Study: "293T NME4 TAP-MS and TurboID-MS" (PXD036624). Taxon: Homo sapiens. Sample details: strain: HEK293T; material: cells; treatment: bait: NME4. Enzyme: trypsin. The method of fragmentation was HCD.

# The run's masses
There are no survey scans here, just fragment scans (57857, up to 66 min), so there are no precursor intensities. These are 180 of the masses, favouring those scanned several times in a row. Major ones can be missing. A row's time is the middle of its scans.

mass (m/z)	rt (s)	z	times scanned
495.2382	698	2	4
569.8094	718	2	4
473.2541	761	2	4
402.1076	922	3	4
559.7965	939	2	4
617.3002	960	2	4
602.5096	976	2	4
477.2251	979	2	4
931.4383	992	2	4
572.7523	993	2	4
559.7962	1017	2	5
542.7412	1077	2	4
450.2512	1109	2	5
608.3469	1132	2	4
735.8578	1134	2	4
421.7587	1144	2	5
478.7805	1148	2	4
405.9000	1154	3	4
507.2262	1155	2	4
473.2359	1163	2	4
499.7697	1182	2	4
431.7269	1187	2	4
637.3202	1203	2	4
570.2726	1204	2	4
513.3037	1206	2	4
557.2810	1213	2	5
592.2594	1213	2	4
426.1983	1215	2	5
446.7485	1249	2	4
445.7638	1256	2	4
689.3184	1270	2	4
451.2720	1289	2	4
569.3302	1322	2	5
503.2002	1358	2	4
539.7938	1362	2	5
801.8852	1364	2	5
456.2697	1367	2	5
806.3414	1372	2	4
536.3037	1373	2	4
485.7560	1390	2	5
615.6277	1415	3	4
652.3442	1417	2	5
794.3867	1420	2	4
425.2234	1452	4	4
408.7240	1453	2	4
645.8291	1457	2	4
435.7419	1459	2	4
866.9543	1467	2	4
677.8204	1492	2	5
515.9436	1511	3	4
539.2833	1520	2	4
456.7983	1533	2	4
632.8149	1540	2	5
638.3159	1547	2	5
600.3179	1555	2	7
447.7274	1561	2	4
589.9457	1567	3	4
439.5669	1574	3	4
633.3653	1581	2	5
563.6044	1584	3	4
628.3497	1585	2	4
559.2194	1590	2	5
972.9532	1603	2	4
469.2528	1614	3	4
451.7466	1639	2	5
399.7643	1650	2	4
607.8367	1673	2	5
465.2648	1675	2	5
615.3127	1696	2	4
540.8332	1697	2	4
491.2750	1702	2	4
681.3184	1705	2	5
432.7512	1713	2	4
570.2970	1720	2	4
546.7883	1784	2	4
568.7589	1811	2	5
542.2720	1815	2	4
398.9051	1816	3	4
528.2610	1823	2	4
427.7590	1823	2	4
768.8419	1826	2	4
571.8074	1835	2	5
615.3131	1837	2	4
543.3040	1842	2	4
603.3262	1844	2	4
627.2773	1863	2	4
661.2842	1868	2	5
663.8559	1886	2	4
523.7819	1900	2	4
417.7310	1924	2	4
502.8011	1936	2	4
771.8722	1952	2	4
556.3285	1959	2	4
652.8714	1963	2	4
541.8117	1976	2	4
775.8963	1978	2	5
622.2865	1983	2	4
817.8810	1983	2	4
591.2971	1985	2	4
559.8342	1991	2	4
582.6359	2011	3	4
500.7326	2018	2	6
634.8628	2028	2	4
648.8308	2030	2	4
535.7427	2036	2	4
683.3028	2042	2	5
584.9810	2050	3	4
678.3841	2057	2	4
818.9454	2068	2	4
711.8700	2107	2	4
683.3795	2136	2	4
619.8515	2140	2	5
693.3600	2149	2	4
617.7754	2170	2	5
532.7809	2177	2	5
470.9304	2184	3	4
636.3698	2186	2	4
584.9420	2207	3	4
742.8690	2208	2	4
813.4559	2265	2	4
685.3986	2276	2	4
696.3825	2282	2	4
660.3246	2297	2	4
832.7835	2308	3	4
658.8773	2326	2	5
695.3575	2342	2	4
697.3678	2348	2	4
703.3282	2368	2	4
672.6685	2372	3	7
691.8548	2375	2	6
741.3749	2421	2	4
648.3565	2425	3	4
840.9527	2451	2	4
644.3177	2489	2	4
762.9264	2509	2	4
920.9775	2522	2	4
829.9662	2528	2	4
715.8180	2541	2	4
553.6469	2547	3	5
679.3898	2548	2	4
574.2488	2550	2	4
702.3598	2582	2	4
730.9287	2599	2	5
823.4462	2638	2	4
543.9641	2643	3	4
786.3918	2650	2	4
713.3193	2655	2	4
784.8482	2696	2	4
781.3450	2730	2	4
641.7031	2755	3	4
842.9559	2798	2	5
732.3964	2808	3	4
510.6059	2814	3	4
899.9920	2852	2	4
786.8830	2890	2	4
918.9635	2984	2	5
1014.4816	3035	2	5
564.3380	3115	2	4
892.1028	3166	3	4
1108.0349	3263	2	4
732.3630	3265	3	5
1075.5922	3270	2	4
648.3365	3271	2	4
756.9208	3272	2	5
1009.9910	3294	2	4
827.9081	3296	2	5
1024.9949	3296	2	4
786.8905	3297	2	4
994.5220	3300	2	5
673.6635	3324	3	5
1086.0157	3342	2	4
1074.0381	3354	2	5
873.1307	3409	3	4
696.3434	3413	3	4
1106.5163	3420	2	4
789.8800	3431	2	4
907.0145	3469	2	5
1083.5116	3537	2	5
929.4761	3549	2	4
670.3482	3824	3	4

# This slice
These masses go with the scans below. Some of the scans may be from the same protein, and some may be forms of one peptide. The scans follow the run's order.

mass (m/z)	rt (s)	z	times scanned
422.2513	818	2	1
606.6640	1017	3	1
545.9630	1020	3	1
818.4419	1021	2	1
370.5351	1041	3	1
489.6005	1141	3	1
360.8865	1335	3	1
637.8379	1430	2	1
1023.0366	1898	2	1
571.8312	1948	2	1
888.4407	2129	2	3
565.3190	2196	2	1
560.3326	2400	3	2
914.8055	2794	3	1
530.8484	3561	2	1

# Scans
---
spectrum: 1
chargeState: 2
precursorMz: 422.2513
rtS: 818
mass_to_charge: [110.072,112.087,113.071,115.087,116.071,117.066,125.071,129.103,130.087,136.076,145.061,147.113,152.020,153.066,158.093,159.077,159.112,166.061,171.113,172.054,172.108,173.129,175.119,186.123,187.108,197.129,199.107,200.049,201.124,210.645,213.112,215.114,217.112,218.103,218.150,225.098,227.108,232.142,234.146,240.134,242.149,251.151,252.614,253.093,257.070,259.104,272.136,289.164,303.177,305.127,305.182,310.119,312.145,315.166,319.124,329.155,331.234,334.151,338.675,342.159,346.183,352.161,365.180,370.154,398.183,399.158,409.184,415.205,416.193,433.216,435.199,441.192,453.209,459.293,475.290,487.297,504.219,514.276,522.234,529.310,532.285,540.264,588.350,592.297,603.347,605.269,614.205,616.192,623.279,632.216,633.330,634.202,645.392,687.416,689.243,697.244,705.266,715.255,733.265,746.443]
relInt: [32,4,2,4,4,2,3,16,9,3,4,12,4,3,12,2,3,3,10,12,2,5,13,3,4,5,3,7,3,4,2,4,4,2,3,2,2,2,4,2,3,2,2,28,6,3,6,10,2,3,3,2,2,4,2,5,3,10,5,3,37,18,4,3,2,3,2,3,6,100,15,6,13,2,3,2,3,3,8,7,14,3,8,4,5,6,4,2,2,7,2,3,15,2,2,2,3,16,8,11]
First choice: PTSVQLAK
Chance of being right: 85%
Could also be: something else (15%)
Peak assignments: 147.11 is y1 | 218.15 is y2 | 331.23 is y3 | 459.29 is y4 | 645.39 is y6 | 746.44 is y7 | 199.11 is b2 | 129.10 is y1-H2O | 130.09 is y1-NH3 | 201.12 is y2-NH3 | 171.11 is a2

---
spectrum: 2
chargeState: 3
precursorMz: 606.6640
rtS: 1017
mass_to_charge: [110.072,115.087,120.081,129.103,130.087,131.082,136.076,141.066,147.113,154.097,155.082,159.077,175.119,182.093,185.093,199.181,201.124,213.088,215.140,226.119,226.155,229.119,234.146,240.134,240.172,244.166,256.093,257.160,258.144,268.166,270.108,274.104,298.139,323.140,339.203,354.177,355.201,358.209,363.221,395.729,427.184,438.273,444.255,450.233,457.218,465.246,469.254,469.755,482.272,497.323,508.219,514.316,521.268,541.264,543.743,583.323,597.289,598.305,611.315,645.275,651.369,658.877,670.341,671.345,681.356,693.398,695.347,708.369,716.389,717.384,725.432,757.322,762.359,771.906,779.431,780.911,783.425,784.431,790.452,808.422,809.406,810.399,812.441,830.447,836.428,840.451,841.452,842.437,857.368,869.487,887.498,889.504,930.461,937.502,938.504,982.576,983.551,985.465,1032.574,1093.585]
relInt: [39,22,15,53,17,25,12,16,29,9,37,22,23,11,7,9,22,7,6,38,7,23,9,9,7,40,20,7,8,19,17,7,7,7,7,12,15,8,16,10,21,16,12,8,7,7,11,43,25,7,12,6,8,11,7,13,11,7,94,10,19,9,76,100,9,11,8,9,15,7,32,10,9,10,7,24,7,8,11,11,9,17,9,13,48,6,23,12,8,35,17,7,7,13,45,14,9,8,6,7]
First choice: [Delta:H(2)C(2)]-RGELEPQLGSPQQKPK
Chance of being right: 75%
Could also be: something else (25%)
Peak assignments: 147.11 is y1 | 244.17 is y2 | 725.43 is y6 | 363.22 is y6^2 | 869.49 is y8 | 982.58 is y9 | 482.27 is b4 | 611.32 is b5 | 708.37 is b6 | 836.43 is b7 | 129.10 is y1-H2O | 130.09 is y1-NH3 | 226.16 is y2-H2O | 465.25 is b4-NH3 | 583.32 is a5 | 240.13 is LGS-H2O internal | 258.14 is LGS internal | 339.20 is PQL internal | 354.18 is PQQ internal | 355.20 is LGSP internal

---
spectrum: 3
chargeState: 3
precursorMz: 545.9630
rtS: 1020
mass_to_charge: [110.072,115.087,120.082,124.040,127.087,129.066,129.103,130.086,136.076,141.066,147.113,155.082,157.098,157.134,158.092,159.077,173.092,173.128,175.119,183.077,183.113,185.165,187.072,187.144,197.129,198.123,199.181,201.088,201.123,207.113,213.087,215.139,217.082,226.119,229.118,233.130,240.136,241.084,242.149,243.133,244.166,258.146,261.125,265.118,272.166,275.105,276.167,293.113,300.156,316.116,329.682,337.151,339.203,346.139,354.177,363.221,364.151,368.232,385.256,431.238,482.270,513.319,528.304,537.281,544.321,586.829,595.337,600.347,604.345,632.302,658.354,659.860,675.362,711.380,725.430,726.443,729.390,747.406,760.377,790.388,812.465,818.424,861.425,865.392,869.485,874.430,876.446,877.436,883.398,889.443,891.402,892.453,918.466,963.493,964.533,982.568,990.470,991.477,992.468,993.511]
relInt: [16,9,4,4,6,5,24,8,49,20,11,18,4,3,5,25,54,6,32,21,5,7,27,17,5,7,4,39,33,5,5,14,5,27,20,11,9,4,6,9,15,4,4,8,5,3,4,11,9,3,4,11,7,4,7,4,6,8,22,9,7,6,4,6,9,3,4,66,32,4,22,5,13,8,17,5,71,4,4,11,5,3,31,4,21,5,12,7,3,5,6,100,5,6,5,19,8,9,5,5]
First choice: GELEPQLGSPQQKPK
Chance of being right: 99%
Peak assignments: 147.11 is y1 | 244.17 is y2 | 725.43 is y6 | 363.22 is y6^2 | 812.47 is y7 | 869.49 is y8 | 982.57 is y9 | 604.35 is y11^2 | 187.07 is b2 | 300.16 is b3 | 129.10 is y1-H2O | 130.09 is y1-NH3 | 242.15 is y4-NH3^2 | 595.34 is y11-H2O^2 | 659.86 is y12-H2O^2 | 991.48 is b10-NH3 | 159.08 is a2

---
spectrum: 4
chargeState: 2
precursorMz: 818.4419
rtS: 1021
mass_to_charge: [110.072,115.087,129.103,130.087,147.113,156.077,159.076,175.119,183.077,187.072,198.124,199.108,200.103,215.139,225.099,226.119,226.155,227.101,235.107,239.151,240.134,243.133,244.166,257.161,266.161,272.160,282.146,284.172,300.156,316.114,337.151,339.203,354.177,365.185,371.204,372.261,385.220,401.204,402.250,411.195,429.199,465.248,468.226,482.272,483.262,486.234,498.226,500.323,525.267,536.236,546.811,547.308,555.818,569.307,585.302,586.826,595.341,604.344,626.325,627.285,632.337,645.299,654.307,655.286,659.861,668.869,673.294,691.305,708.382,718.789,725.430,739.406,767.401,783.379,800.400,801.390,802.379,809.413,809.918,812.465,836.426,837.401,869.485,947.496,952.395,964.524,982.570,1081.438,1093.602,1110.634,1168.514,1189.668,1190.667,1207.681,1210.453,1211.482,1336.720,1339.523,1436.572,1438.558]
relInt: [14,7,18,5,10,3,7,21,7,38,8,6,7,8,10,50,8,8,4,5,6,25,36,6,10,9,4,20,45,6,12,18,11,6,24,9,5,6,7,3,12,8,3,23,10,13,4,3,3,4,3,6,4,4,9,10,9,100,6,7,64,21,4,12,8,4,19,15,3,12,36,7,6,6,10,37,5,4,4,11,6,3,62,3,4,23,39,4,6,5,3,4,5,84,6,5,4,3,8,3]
The same neutral mass as scan 3, in a different charge state and at about the same time. Recurring here: scan 3's b3, y1, y2, y6, y7, y8, y9 and y11^2.
First choice: GELEPQLGSPQQKPK
Chance of being right: 99%
Peak assignments: 147.11 is y1 | 244.17 is y2 | 372.26 is y3 | 500.32 is y4 | 725.43 is y6 | 812.47 is y7 | 869.49 is y8 | 982.57 is y9 | 1110.63 is y10 | 555.82 is y10^2 | 1207.68 is y11 | 604.34 is y11^2 | 1336.72 is y12 | 668.87 is y12^2 | 187.07 is b2 | 300.16 is b3 | 429.20 is b4 | 654.31 is b6 | 767.40 is b7 | 129.10 is y1-H2O | 130.09 is y1-NH3 | 226.16 is y2-H2O | 1093.60 is y10-NH3 | 546.81 is y10-H2O^2 | 547.31 is y10-NH3^2 | 1189.67 is y11-H2O | 595.34 is y11-H2O^2 | 659.86 is y12-H2O^2 | 282.15 is b3-H2O | 159.08 is a2 | 272.16 is a3 | 401.20 is a4 | 198.12 is PQ-CO internal | 215.14 is EL-CO internal | 226.12 is PQ internal | 243.13 is EL internal | 257.16 is QK internal | 339.20 is PQL internal | 354.18 is PQQ internal | 385.22 is QQK internal | 482.27 is PQQK internal | 1190.67 is y11-H2O 13C

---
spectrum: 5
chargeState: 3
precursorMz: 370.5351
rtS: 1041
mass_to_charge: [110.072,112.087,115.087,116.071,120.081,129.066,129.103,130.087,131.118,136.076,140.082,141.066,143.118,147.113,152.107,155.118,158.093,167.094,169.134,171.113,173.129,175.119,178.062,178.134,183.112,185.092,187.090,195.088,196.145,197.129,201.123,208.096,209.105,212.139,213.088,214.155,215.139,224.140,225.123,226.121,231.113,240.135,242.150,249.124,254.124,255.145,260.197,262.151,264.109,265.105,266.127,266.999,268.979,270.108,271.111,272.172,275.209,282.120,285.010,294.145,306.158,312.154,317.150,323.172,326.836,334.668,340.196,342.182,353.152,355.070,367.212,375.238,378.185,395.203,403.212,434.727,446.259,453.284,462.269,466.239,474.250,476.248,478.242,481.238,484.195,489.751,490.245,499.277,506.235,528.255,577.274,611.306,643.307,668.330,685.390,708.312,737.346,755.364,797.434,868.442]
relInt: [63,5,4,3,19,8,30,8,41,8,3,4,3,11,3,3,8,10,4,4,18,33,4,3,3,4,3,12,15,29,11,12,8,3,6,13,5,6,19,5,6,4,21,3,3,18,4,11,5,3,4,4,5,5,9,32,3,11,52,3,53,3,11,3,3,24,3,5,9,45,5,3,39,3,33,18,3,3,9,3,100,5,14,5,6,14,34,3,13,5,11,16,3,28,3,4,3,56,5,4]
First choice: LQLSGHAMPR
Chance of being right: 99%
Peak assignments: 175.12 is y1 | 272.17 is y2 | 403.21 is y3 | 474.25 is y4 | 611.31 is y5 | 306.16 is y5^2 | 668.33 is y6 | 334.67 is y6^2 | 755.36 is y7 | 378.19 is y7^2 | 868.44 is y8 | 434.73 is y8^2 | 242.15 is b2 | 158.09 is y1-NH3 | 255.15 is y2-NH3 | 737.35 is y7-H2O | 489.75 is y9-H2O^2 | 490.25 is y9-NH3^2 | 224.14 is b2-H2O | 225.12 is b2-NH3 | 214.16 is a2 | 167.09 is GH-CO internal | 173.13 is LS-CO internal | 183.11 is LS-H2O internal | 195.09 is GH internal | 201.12 is LS internal | 209.11 is HA internal | 264.11 is SGH-H2O internal | 266.13 is GHA internal | 282.12 is SGH internal | 395.20 is LSGH internal | 110.07 is Imm-H | 112.09 is Imm-R-NH3

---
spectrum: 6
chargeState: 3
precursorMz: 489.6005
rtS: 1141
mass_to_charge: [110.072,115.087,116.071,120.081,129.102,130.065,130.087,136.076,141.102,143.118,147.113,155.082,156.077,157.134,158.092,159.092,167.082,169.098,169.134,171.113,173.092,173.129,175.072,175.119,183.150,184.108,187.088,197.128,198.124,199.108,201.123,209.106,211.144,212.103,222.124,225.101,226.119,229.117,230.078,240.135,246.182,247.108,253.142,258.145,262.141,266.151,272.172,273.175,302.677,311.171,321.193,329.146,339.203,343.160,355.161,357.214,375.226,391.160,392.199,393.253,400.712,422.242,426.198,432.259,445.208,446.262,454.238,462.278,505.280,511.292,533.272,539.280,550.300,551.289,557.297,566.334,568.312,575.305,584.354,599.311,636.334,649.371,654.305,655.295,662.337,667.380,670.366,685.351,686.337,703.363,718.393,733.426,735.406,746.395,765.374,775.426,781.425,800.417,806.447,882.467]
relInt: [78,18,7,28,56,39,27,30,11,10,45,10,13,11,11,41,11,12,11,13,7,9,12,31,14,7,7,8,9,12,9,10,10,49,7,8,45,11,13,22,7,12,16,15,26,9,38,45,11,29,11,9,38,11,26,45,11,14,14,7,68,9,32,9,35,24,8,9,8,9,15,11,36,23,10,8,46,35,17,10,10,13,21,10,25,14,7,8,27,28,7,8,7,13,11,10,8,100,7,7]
First choice: EKVPNVPQEALDK
Chance of being right: 99%
Peak assignments: 147.11 is y1 | 262.14 is y2 | 375.23 is y3 | 446.26 is y4 | 575.31 is y5 | 703.36 is y6 | 800.42 is y7 | 400.71 is y7^2 | 258.15 is b2 | 357.21 is b3 | 568.31 is b5 | 667.38 is b6 | 129.10 is y1-H2O | 130.09 is y1-NH3 | 557.30 is y5-H2O | 685.35 is y6-H2O | 686.34 is y6-NH3 | 392.20 is y7-NH3^2 | 240.14 is b2-H2O | 339.20 is b3-H2O | 550.30 is b5-H2O | 551.29 is b5-NH3 | 649.37 is b6-H2O | 311.17 is VPN internal | 329.15 is QEA internal | 355.16 is PQE internal | 426.20 is PQEA internal | 539.28 is PQEAL internal

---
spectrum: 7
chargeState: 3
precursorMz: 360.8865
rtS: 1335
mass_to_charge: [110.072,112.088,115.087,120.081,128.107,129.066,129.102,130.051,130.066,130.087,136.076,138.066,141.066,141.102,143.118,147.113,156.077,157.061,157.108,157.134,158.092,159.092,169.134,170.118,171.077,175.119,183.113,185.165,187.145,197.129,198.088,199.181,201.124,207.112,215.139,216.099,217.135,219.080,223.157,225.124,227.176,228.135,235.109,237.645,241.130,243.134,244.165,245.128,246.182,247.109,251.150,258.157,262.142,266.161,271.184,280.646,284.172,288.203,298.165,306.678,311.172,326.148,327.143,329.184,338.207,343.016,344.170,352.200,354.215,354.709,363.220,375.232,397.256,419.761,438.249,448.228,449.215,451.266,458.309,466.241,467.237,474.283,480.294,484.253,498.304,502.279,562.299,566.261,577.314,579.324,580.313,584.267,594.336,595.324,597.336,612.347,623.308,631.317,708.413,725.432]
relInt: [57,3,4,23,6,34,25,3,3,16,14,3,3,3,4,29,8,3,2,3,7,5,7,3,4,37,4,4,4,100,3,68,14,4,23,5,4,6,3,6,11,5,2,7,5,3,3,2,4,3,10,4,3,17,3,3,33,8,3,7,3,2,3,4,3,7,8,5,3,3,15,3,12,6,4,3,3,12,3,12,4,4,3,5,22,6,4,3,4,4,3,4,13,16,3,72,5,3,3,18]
First choice: EILINTLHK
Chance of being right: 99%
Peak assignments: 147.11 is y1 | 284.17 is y2 | 397.26 is y3 | 498.30 is y4 | 612.35 is y5 | 306.68 is y5^2 | 725.43 is y6 | 363.22 is y6^2 | 419.76 is y7^2 | 243.13 is b2 | 129.10 is y1-H2O | 130.09 is y1-NH3 | 266.16 is y2-H2O | 480.29 is y4-H2O | 594.34 is y5-H2O | 595.32 is y5-NH3 | 298.17 is y5-NH3^2 | 354.22 is y6-H2O^2 | 354.71 is y6-NH3^2 | 225.12 is b2-H2O | 338.21 is b3-H2O | 215.14 is a2 | 311.17 is INT-H2O internal | 329.18 is INT internal | 352.20 is TLH internal | 466.24 is NTLH internal | 110.07 is Imm-H

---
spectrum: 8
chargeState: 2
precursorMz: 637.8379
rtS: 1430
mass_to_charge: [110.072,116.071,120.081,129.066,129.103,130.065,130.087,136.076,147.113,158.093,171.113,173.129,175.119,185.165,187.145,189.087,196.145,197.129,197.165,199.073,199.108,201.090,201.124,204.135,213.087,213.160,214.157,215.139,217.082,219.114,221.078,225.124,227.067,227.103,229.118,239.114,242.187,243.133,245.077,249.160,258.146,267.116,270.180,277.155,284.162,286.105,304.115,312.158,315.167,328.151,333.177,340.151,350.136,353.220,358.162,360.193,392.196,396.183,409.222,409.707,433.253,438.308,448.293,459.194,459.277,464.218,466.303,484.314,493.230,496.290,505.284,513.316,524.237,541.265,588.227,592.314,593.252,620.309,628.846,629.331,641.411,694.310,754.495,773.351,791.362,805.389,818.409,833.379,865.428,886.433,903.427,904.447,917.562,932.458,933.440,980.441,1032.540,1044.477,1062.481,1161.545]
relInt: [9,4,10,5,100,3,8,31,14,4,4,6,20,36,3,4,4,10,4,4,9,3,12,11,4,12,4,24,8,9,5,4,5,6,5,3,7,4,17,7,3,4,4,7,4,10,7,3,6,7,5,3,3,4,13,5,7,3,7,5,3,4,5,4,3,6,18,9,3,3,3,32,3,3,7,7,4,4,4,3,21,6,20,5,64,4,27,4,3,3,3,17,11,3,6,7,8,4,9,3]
First choice: EIKLPTEMEGK
Chance of being right: 99%
Peak assignments: 147.11 is y1 | 204.14 is y2 | 333.18 is y3 | 464.22 is y4 | 694.31 is y6 | 791.36 is y7 | 396.18 is y7^2 | 904.45 is y8 | 1032.54 is y9 | 243.13 is b2 | 484.31 is b4 | 129.10 is y1-H2O | 130.09 is y1-NH3 | 315.17 is y3-H2O | 773.35 is y7-H2O | 886.43 is y8-H2O | 225.12 is b2-H2O | 353.22 is b3-H2O | 466.30 is b4-H2O | 215.14 is a2 | 328.15 is PTE internal | 459.19 is PTEM internal
Probably mixed in: IVEDPESLNMK/2 at m/z 637.82, with 213.16 is b2 | 392.20 is y3 | 505.28 is y4 | 592.31 is y5 | 818.41 is y7 | 933.44 is y8 | 1062.48 is y9 | 1161.55 is y10

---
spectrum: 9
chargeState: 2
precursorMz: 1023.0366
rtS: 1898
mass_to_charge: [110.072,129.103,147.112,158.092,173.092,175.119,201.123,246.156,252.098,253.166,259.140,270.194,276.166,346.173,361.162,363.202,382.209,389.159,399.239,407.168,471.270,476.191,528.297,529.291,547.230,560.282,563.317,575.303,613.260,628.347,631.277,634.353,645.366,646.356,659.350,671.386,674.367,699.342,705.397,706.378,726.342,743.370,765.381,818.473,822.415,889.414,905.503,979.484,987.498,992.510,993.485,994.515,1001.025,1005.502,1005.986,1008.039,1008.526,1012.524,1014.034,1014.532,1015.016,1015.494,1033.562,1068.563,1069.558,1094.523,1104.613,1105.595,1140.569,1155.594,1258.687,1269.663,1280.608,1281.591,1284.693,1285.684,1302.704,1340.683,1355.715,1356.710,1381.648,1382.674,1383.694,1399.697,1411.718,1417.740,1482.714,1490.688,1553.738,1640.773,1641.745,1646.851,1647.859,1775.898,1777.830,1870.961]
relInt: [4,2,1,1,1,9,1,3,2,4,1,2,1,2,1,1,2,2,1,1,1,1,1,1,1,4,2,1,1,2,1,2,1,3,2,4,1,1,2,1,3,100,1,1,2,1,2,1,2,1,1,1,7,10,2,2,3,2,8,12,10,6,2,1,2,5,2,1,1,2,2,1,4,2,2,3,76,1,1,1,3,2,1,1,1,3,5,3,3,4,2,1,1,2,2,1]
First choice: LRETQDPTAQSLAASLSTR
Chance of being right: 99%
Peak assignments: 175.12 is y1 | 276.17 is y2 | 363.20 is y3 | 563.32 is y5 | 634.35 is y6 | 705.40 is y7 | 818.47 is y8 | 905.50 is y9 | 1033.56 is y10 | 1104.61 is y11 | 1302.70 is y13 | 1417.74 is y14 | 1646.85 is y16 | 1775.90 is y17 | 270.19 is b2 | 399.24 is b3 | 628.35 is b5 | 743.37 is b6 | 1012.52 is b9 | 1140.57 is b10 | 1340.68 is b12 | 1411.72 is b13 | 1870.96 is b18 | 158.09 is y1-NH3 | 259.14 is y2-NH3 | 346.17 is y3-NH3 | 1284.69 is y13-H2O | 1285.68 is y13-NH3 | 1399.70 is y14-H2O | 253.17 is b2-NH3 | 382.21 is b3-NH3 | 726.34 is b6-NH3 | 822.42 is b7-H2O | 1014.03 is precursor-H2O^2 | 1014.53 is precursor-NH3^2 | 173.09 is TA internal | 201.12 is SL internal | 1647.86 is y16 13C

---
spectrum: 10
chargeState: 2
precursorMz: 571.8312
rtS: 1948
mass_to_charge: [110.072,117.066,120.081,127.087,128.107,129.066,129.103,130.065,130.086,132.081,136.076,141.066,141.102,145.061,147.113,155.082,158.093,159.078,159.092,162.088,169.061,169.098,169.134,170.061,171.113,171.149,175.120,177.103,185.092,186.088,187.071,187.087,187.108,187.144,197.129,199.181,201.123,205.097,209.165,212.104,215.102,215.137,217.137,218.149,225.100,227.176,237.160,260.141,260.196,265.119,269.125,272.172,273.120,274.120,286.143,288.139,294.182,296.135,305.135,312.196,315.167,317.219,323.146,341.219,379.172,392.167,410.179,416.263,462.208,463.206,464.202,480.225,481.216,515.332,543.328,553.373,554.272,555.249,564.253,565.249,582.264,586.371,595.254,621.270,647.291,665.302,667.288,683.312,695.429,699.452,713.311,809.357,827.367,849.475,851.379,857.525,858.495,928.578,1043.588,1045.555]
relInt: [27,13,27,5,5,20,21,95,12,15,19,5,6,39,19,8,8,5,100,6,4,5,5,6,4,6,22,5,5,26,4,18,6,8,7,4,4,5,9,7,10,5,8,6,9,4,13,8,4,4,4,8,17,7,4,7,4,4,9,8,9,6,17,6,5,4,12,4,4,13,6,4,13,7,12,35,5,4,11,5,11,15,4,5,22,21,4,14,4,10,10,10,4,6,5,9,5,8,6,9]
First choice: VN[Deamidated]AGTLAVLQR
Chance of being right: 90%
Peak assignments: 175.12 is y1 | 416.26 is y3 | 515.33 is y4 | 586.37 is y5 | 699.45 is y6 | 857.53 is y8 | 1043.59 is y10 | 215.10 is b2 | 286.14 is b3 | 158.09 is y1-NH3 | 187.11 is a2

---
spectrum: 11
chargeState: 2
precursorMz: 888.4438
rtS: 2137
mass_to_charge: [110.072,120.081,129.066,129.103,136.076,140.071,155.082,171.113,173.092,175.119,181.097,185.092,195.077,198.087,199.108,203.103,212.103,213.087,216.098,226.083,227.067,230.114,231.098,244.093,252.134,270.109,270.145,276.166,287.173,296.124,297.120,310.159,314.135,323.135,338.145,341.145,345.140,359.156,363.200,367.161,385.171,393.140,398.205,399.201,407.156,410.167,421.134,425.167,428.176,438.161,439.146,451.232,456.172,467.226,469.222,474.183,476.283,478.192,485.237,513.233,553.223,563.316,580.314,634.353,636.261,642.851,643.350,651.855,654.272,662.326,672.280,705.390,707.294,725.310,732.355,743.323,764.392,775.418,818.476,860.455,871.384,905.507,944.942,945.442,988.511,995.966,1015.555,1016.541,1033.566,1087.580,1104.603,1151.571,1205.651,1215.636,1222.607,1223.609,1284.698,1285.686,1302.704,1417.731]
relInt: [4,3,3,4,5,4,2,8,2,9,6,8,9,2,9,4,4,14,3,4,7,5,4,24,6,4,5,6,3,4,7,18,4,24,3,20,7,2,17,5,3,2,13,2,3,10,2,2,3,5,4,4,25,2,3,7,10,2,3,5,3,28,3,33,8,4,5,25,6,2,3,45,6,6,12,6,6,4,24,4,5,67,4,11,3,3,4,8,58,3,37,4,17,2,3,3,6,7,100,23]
Compared with scan 9, this peptide measures about 269.19 Da lighter. The peaks in common include scan 9's y6, y7, y8, y9, y10, y11, y13 and y14. Shifted by that mass: scan 9's b5 to 359.16 (b3 here), b6 to 474.18 (b4 here), b9 to 743.32 (b7 here), b10 to 871.38 (b8 here).
First choice: ETQDPTAQSLAASLSTR
Chance of being right: 99%
Peak assignments: 175.12 is y1 | 276.17 is y2 | 363.20 is y3 | 476.28 is y4 | 563.32 is y5 | 634.35 is y6 | 705.39 is y7 | 818.48 is y8 | 905.51 is y9 | 1033.57 is y10 | 1104.60 is y11 | 1205.65 is y12 | 1302.70 is y13 | 651.86 is y13^2 | 1417.73 is y14 | 231.10 is b2 | 359.16 is b3 | 474.18 is b4 | 672.28 is b6 | 743.32 is b7 | 871.38 is b8 | 1015.56 is y10-H2O | 1016.54 is y10-NH3 | 1087.58 is y11-NH3 | 1284.70 is y13-H2O | 1285.69 is y13-NH3 | 642.85 is y13-H2O^2 | 764.39 is y15-H2O^2 | 213.09 is b2-H2O | 341.15 is b3-H2O | 456.17 is b4-H2O | 553.22 is b5-H2O | 654.27 is b6-H2O | 725.31 is b7-H2O | 203.10 is a2 | 155.08 is TA-H2O internal | 171.11 is PT-CO internal | 173.09 is TA internal | 181.10 is PT-H2O internal | 198.09 is QS-H2O internal | 199.11 is PT internal | 212.10 is TQ-H2O internal | 216.10 is QS internal | 230.11 is TQ internal | 244.09 is QD internal | 252.13 is PTA-H2O internal | 270.15 is PTA internal | 296.12 is DPT-H2O internal | 314.14 is DPT internal | 345.14 is TQD internal | 385.17 is DPTA internal | 398.21 is PTAQ internal | 485.24 is PTAQS internal | 643.35 is y13-H2O^2 13C

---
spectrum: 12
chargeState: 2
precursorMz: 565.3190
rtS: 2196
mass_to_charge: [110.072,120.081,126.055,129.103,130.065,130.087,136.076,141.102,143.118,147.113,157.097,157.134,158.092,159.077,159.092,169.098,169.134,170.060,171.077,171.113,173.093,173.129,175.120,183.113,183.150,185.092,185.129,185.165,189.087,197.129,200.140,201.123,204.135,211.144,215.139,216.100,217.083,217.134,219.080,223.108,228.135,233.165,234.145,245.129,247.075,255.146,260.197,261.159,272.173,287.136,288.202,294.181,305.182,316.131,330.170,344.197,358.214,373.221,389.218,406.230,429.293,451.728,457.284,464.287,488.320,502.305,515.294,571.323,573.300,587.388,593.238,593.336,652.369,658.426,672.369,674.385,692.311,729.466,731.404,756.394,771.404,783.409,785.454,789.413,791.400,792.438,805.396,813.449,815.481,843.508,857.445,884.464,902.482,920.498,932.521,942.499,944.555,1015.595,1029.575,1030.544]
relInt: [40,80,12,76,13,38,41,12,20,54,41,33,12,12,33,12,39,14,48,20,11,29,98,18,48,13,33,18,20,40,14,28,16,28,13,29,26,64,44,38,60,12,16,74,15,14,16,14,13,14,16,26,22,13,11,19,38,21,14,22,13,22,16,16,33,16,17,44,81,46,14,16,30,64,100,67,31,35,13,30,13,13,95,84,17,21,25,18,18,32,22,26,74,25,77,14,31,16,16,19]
First choice: GGILDTAIVDR
Chance of being right: 85%
Could also be: something else (15%)
Peak assignments: 175.12 is y1 | 389.22 is y3 | 502.31 is y4 | 674.39 is y6 | 789.41 is y7 | 902.48 is y8 | 1015.60 is y9 | 228.14 is b3 | 158.09 is y1-NH3 | 771.40 is y7-H2O | 200.14 is a3
Probably mixed in: LATNAAVTVLR/2 at m/z 564.84, with 185.13 is b2 | 288.20 is y2 | 488.32 is y4 | 587.39 is y5 | 658.43 is y6 | 729.47 is y7 | 843.51 is y8 | 944.56 is y9

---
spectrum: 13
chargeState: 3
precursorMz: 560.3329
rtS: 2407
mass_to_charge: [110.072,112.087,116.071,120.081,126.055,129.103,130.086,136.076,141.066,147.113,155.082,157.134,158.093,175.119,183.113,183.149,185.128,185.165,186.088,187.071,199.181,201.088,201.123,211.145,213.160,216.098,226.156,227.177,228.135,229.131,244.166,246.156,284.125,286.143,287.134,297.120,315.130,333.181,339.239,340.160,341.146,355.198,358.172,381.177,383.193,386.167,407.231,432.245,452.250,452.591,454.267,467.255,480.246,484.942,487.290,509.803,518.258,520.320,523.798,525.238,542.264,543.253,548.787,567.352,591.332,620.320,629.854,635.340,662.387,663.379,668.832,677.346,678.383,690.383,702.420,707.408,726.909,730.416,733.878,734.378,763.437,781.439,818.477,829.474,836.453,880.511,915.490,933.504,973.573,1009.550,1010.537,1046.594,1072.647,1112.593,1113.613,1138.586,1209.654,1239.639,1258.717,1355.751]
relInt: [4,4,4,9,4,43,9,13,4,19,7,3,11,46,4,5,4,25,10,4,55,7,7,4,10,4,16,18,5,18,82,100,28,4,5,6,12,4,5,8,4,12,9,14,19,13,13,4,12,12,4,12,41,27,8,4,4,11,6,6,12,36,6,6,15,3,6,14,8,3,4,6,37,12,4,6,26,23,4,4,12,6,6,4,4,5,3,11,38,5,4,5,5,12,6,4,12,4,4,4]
First choice: ILPPGEVPLKDIYPK
Chance of being right: 99%
Peak assignments: 147.11 is y1 | 244.17 is y2 | 407.23 is y3 | 635.34 is y5 | 763.44 is y6 | 973.57 is y8 | 487.29 is y8^2 | 1072.65 is y9 | 1258.72 is y11 | 629.85 is y11^2 | 1355.75 is y12 | 678.38 is y12^2 | 452.59 is y12^3 | 726.91 is y13^2 | 484.94 is y13^3 | 227.18 is b2 | 129.10 is y1-H2O | 130.09 is y1-NH3 | 226.16 is y2-H2O | 199.18 is a2 | 284.13 is PGE internal | 339.24 is PLK internal | 381.18 is PPGE internal | 383.19 is PGEV internal | 454.27 is PLKD internal | 480.25 is PPGEV internal | 567.35 is PLKDI internal | 730.42 is PLKDIY internal | 136.08 is Imm-Y

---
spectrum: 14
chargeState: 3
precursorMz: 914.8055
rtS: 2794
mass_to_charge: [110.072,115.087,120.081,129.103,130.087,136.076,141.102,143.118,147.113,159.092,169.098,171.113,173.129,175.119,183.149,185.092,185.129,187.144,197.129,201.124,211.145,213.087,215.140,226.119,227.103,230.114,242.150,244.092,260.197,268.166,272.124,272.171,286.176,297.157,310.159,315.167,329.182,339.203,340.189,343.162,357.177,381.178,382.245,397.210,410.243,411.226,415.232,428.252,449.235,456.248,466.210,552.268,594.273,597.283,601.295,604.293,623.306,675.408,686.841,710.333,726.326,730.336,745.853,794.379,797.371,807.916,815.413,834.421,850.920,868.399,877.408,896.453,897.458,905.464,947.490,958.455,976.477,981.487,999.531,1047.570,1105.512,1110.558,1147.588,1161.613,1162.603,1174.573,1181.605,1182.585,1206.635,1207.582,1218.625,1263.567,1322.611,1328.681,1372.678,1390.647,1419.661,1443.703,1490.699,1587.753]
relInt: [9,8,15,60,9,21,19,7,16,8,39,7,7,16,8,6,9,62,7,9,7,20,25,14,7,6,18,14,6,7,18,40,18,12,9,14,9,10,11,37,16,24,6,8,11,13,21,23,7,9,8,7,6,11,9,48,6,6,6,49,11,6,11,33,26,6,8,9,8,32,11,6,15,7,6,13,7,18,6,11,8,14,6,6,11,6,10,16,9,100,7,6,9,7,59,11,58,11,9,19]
First choice: ALFAQVQRGALPAPDPELAAEMYQR
Chance of being right: 99%
Peak assignments: 175.12 is y1 | 597.28 is y4 | 726.33 is y5 | 797.37 is y6 | 868.40 is y7 | 981.49 is y8 | 1207.58 is y10 | 604.29 is y10^2 | 1322.61 is y11 | 1419.66 is y12 | 710.33 is y12^2 | 1490.70 is y13 | 745.85 is y13^2 | 1587.75 is y14 | 794.38 is y14^2 | 850.92 is y15^2 | 185.13 is b2 | 242.15 is GAL internal | 272.12 is AAE internal | 339.20 is GALP internal | 340.19 is PEL internal | 381.18 is PAPD internal | 411.23 is PELA internal | 552.27 is PDPEL internal | 623.31 is PDPELA internal | 120.08 is Imm-F | 136.08 is Imm-Y

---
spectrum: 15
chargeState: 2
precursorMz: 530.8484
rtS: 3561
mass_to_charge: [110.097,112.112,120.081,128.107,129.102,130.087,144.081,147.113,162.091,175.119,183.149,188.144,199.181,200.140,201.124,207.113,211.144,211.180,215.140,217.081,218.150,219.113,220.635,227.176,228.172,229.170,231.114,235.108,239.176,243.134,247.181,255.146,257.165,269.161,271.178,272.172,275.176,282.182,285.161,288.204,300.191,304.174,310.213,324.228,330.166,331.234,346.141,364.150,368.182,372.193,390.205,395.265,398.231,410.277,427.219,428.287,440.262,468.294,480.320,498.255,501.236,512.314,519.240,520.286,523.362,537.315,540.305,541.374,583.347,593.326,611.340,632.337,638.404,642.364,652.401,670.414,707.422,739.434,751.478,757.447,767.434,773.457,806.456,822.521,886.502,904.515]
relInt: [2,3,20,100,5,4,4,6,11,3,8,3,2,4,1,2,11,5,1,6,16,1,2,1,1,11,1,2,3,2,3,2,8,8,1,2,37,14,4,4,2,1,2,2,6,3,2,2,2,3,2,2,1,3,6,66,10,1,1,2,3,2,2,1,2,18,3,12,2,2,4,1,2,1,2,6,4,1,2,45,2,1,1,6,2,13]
First choice: [Delta:H(2)C(2)]-VIALGLPVPR
Chance of being right: 40%
Could also be: something else (60%)
Peak assignments: 175.12 is y1 | 272.17 is y2 | 468.29 is y4 | 638.40 is y6 | 751.48 is y7 | 822.52 is y8 | 239.18 is b2 | 310.21 is b3 | 480.32 is b5 | 255.15 is y2-NH3 | 211.18 is a2

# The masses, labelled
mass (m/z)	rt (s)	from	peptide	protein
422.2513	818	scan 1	PTSVQLAK	VWA8
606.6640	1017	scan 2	[Delta:H(2)C(2)]-RGELEPQLGSPQQKPK (uncertain)	VWA8, if the peptide is right
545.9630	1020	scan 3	GELEPQLGSPQQKPK	VWA8
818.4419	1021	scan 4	GELEPQLGSPQQKPK	VWA8
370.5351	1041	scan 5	LQLSGHAMPR	STIM1
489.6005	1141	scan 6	EKVPNVPQEALDK	VWA8
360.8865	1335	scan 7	EILINTLHK	VWA8
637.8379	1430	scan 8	EIKLPTEMEGK	THG1L
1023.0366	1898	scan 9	LRETQDPTAQSLAASLSTR	VWA8
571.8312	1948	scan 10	VN[Deamidated]AGTLAVLQR	VWA8
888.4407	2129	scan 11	ETQDPTAQSLAASLSTR	VWA8
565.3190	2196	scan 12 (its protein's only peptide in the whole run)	GGILDTAIVDR	PAAF1 (rests on one peptide)
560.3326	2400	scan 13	ILPPGEVPLKDIYPK	VWA8
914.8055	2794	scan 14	ALFAQVQRGALPAPDPELAAEMYQR	RSAD1
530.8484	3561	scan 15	[Delta:H(2)C(2)]-VIALGLPVPR (only a guess)	VWA8, if the peptide is right

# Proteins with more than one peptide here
- Scans 1, 3, 4, 6, 7, 9, 10, 11 and 13: 8 peptides of von Willebrand factor A domain-containing protein 8 (VWA8, A3KMH1). These scans cover residues 519-529, 622-634, 642-660, 1014-1022, 1031-1038, 1428-1442 and 1699-1713 of its 1905 residues. Scans 2 and 15 may belong here too.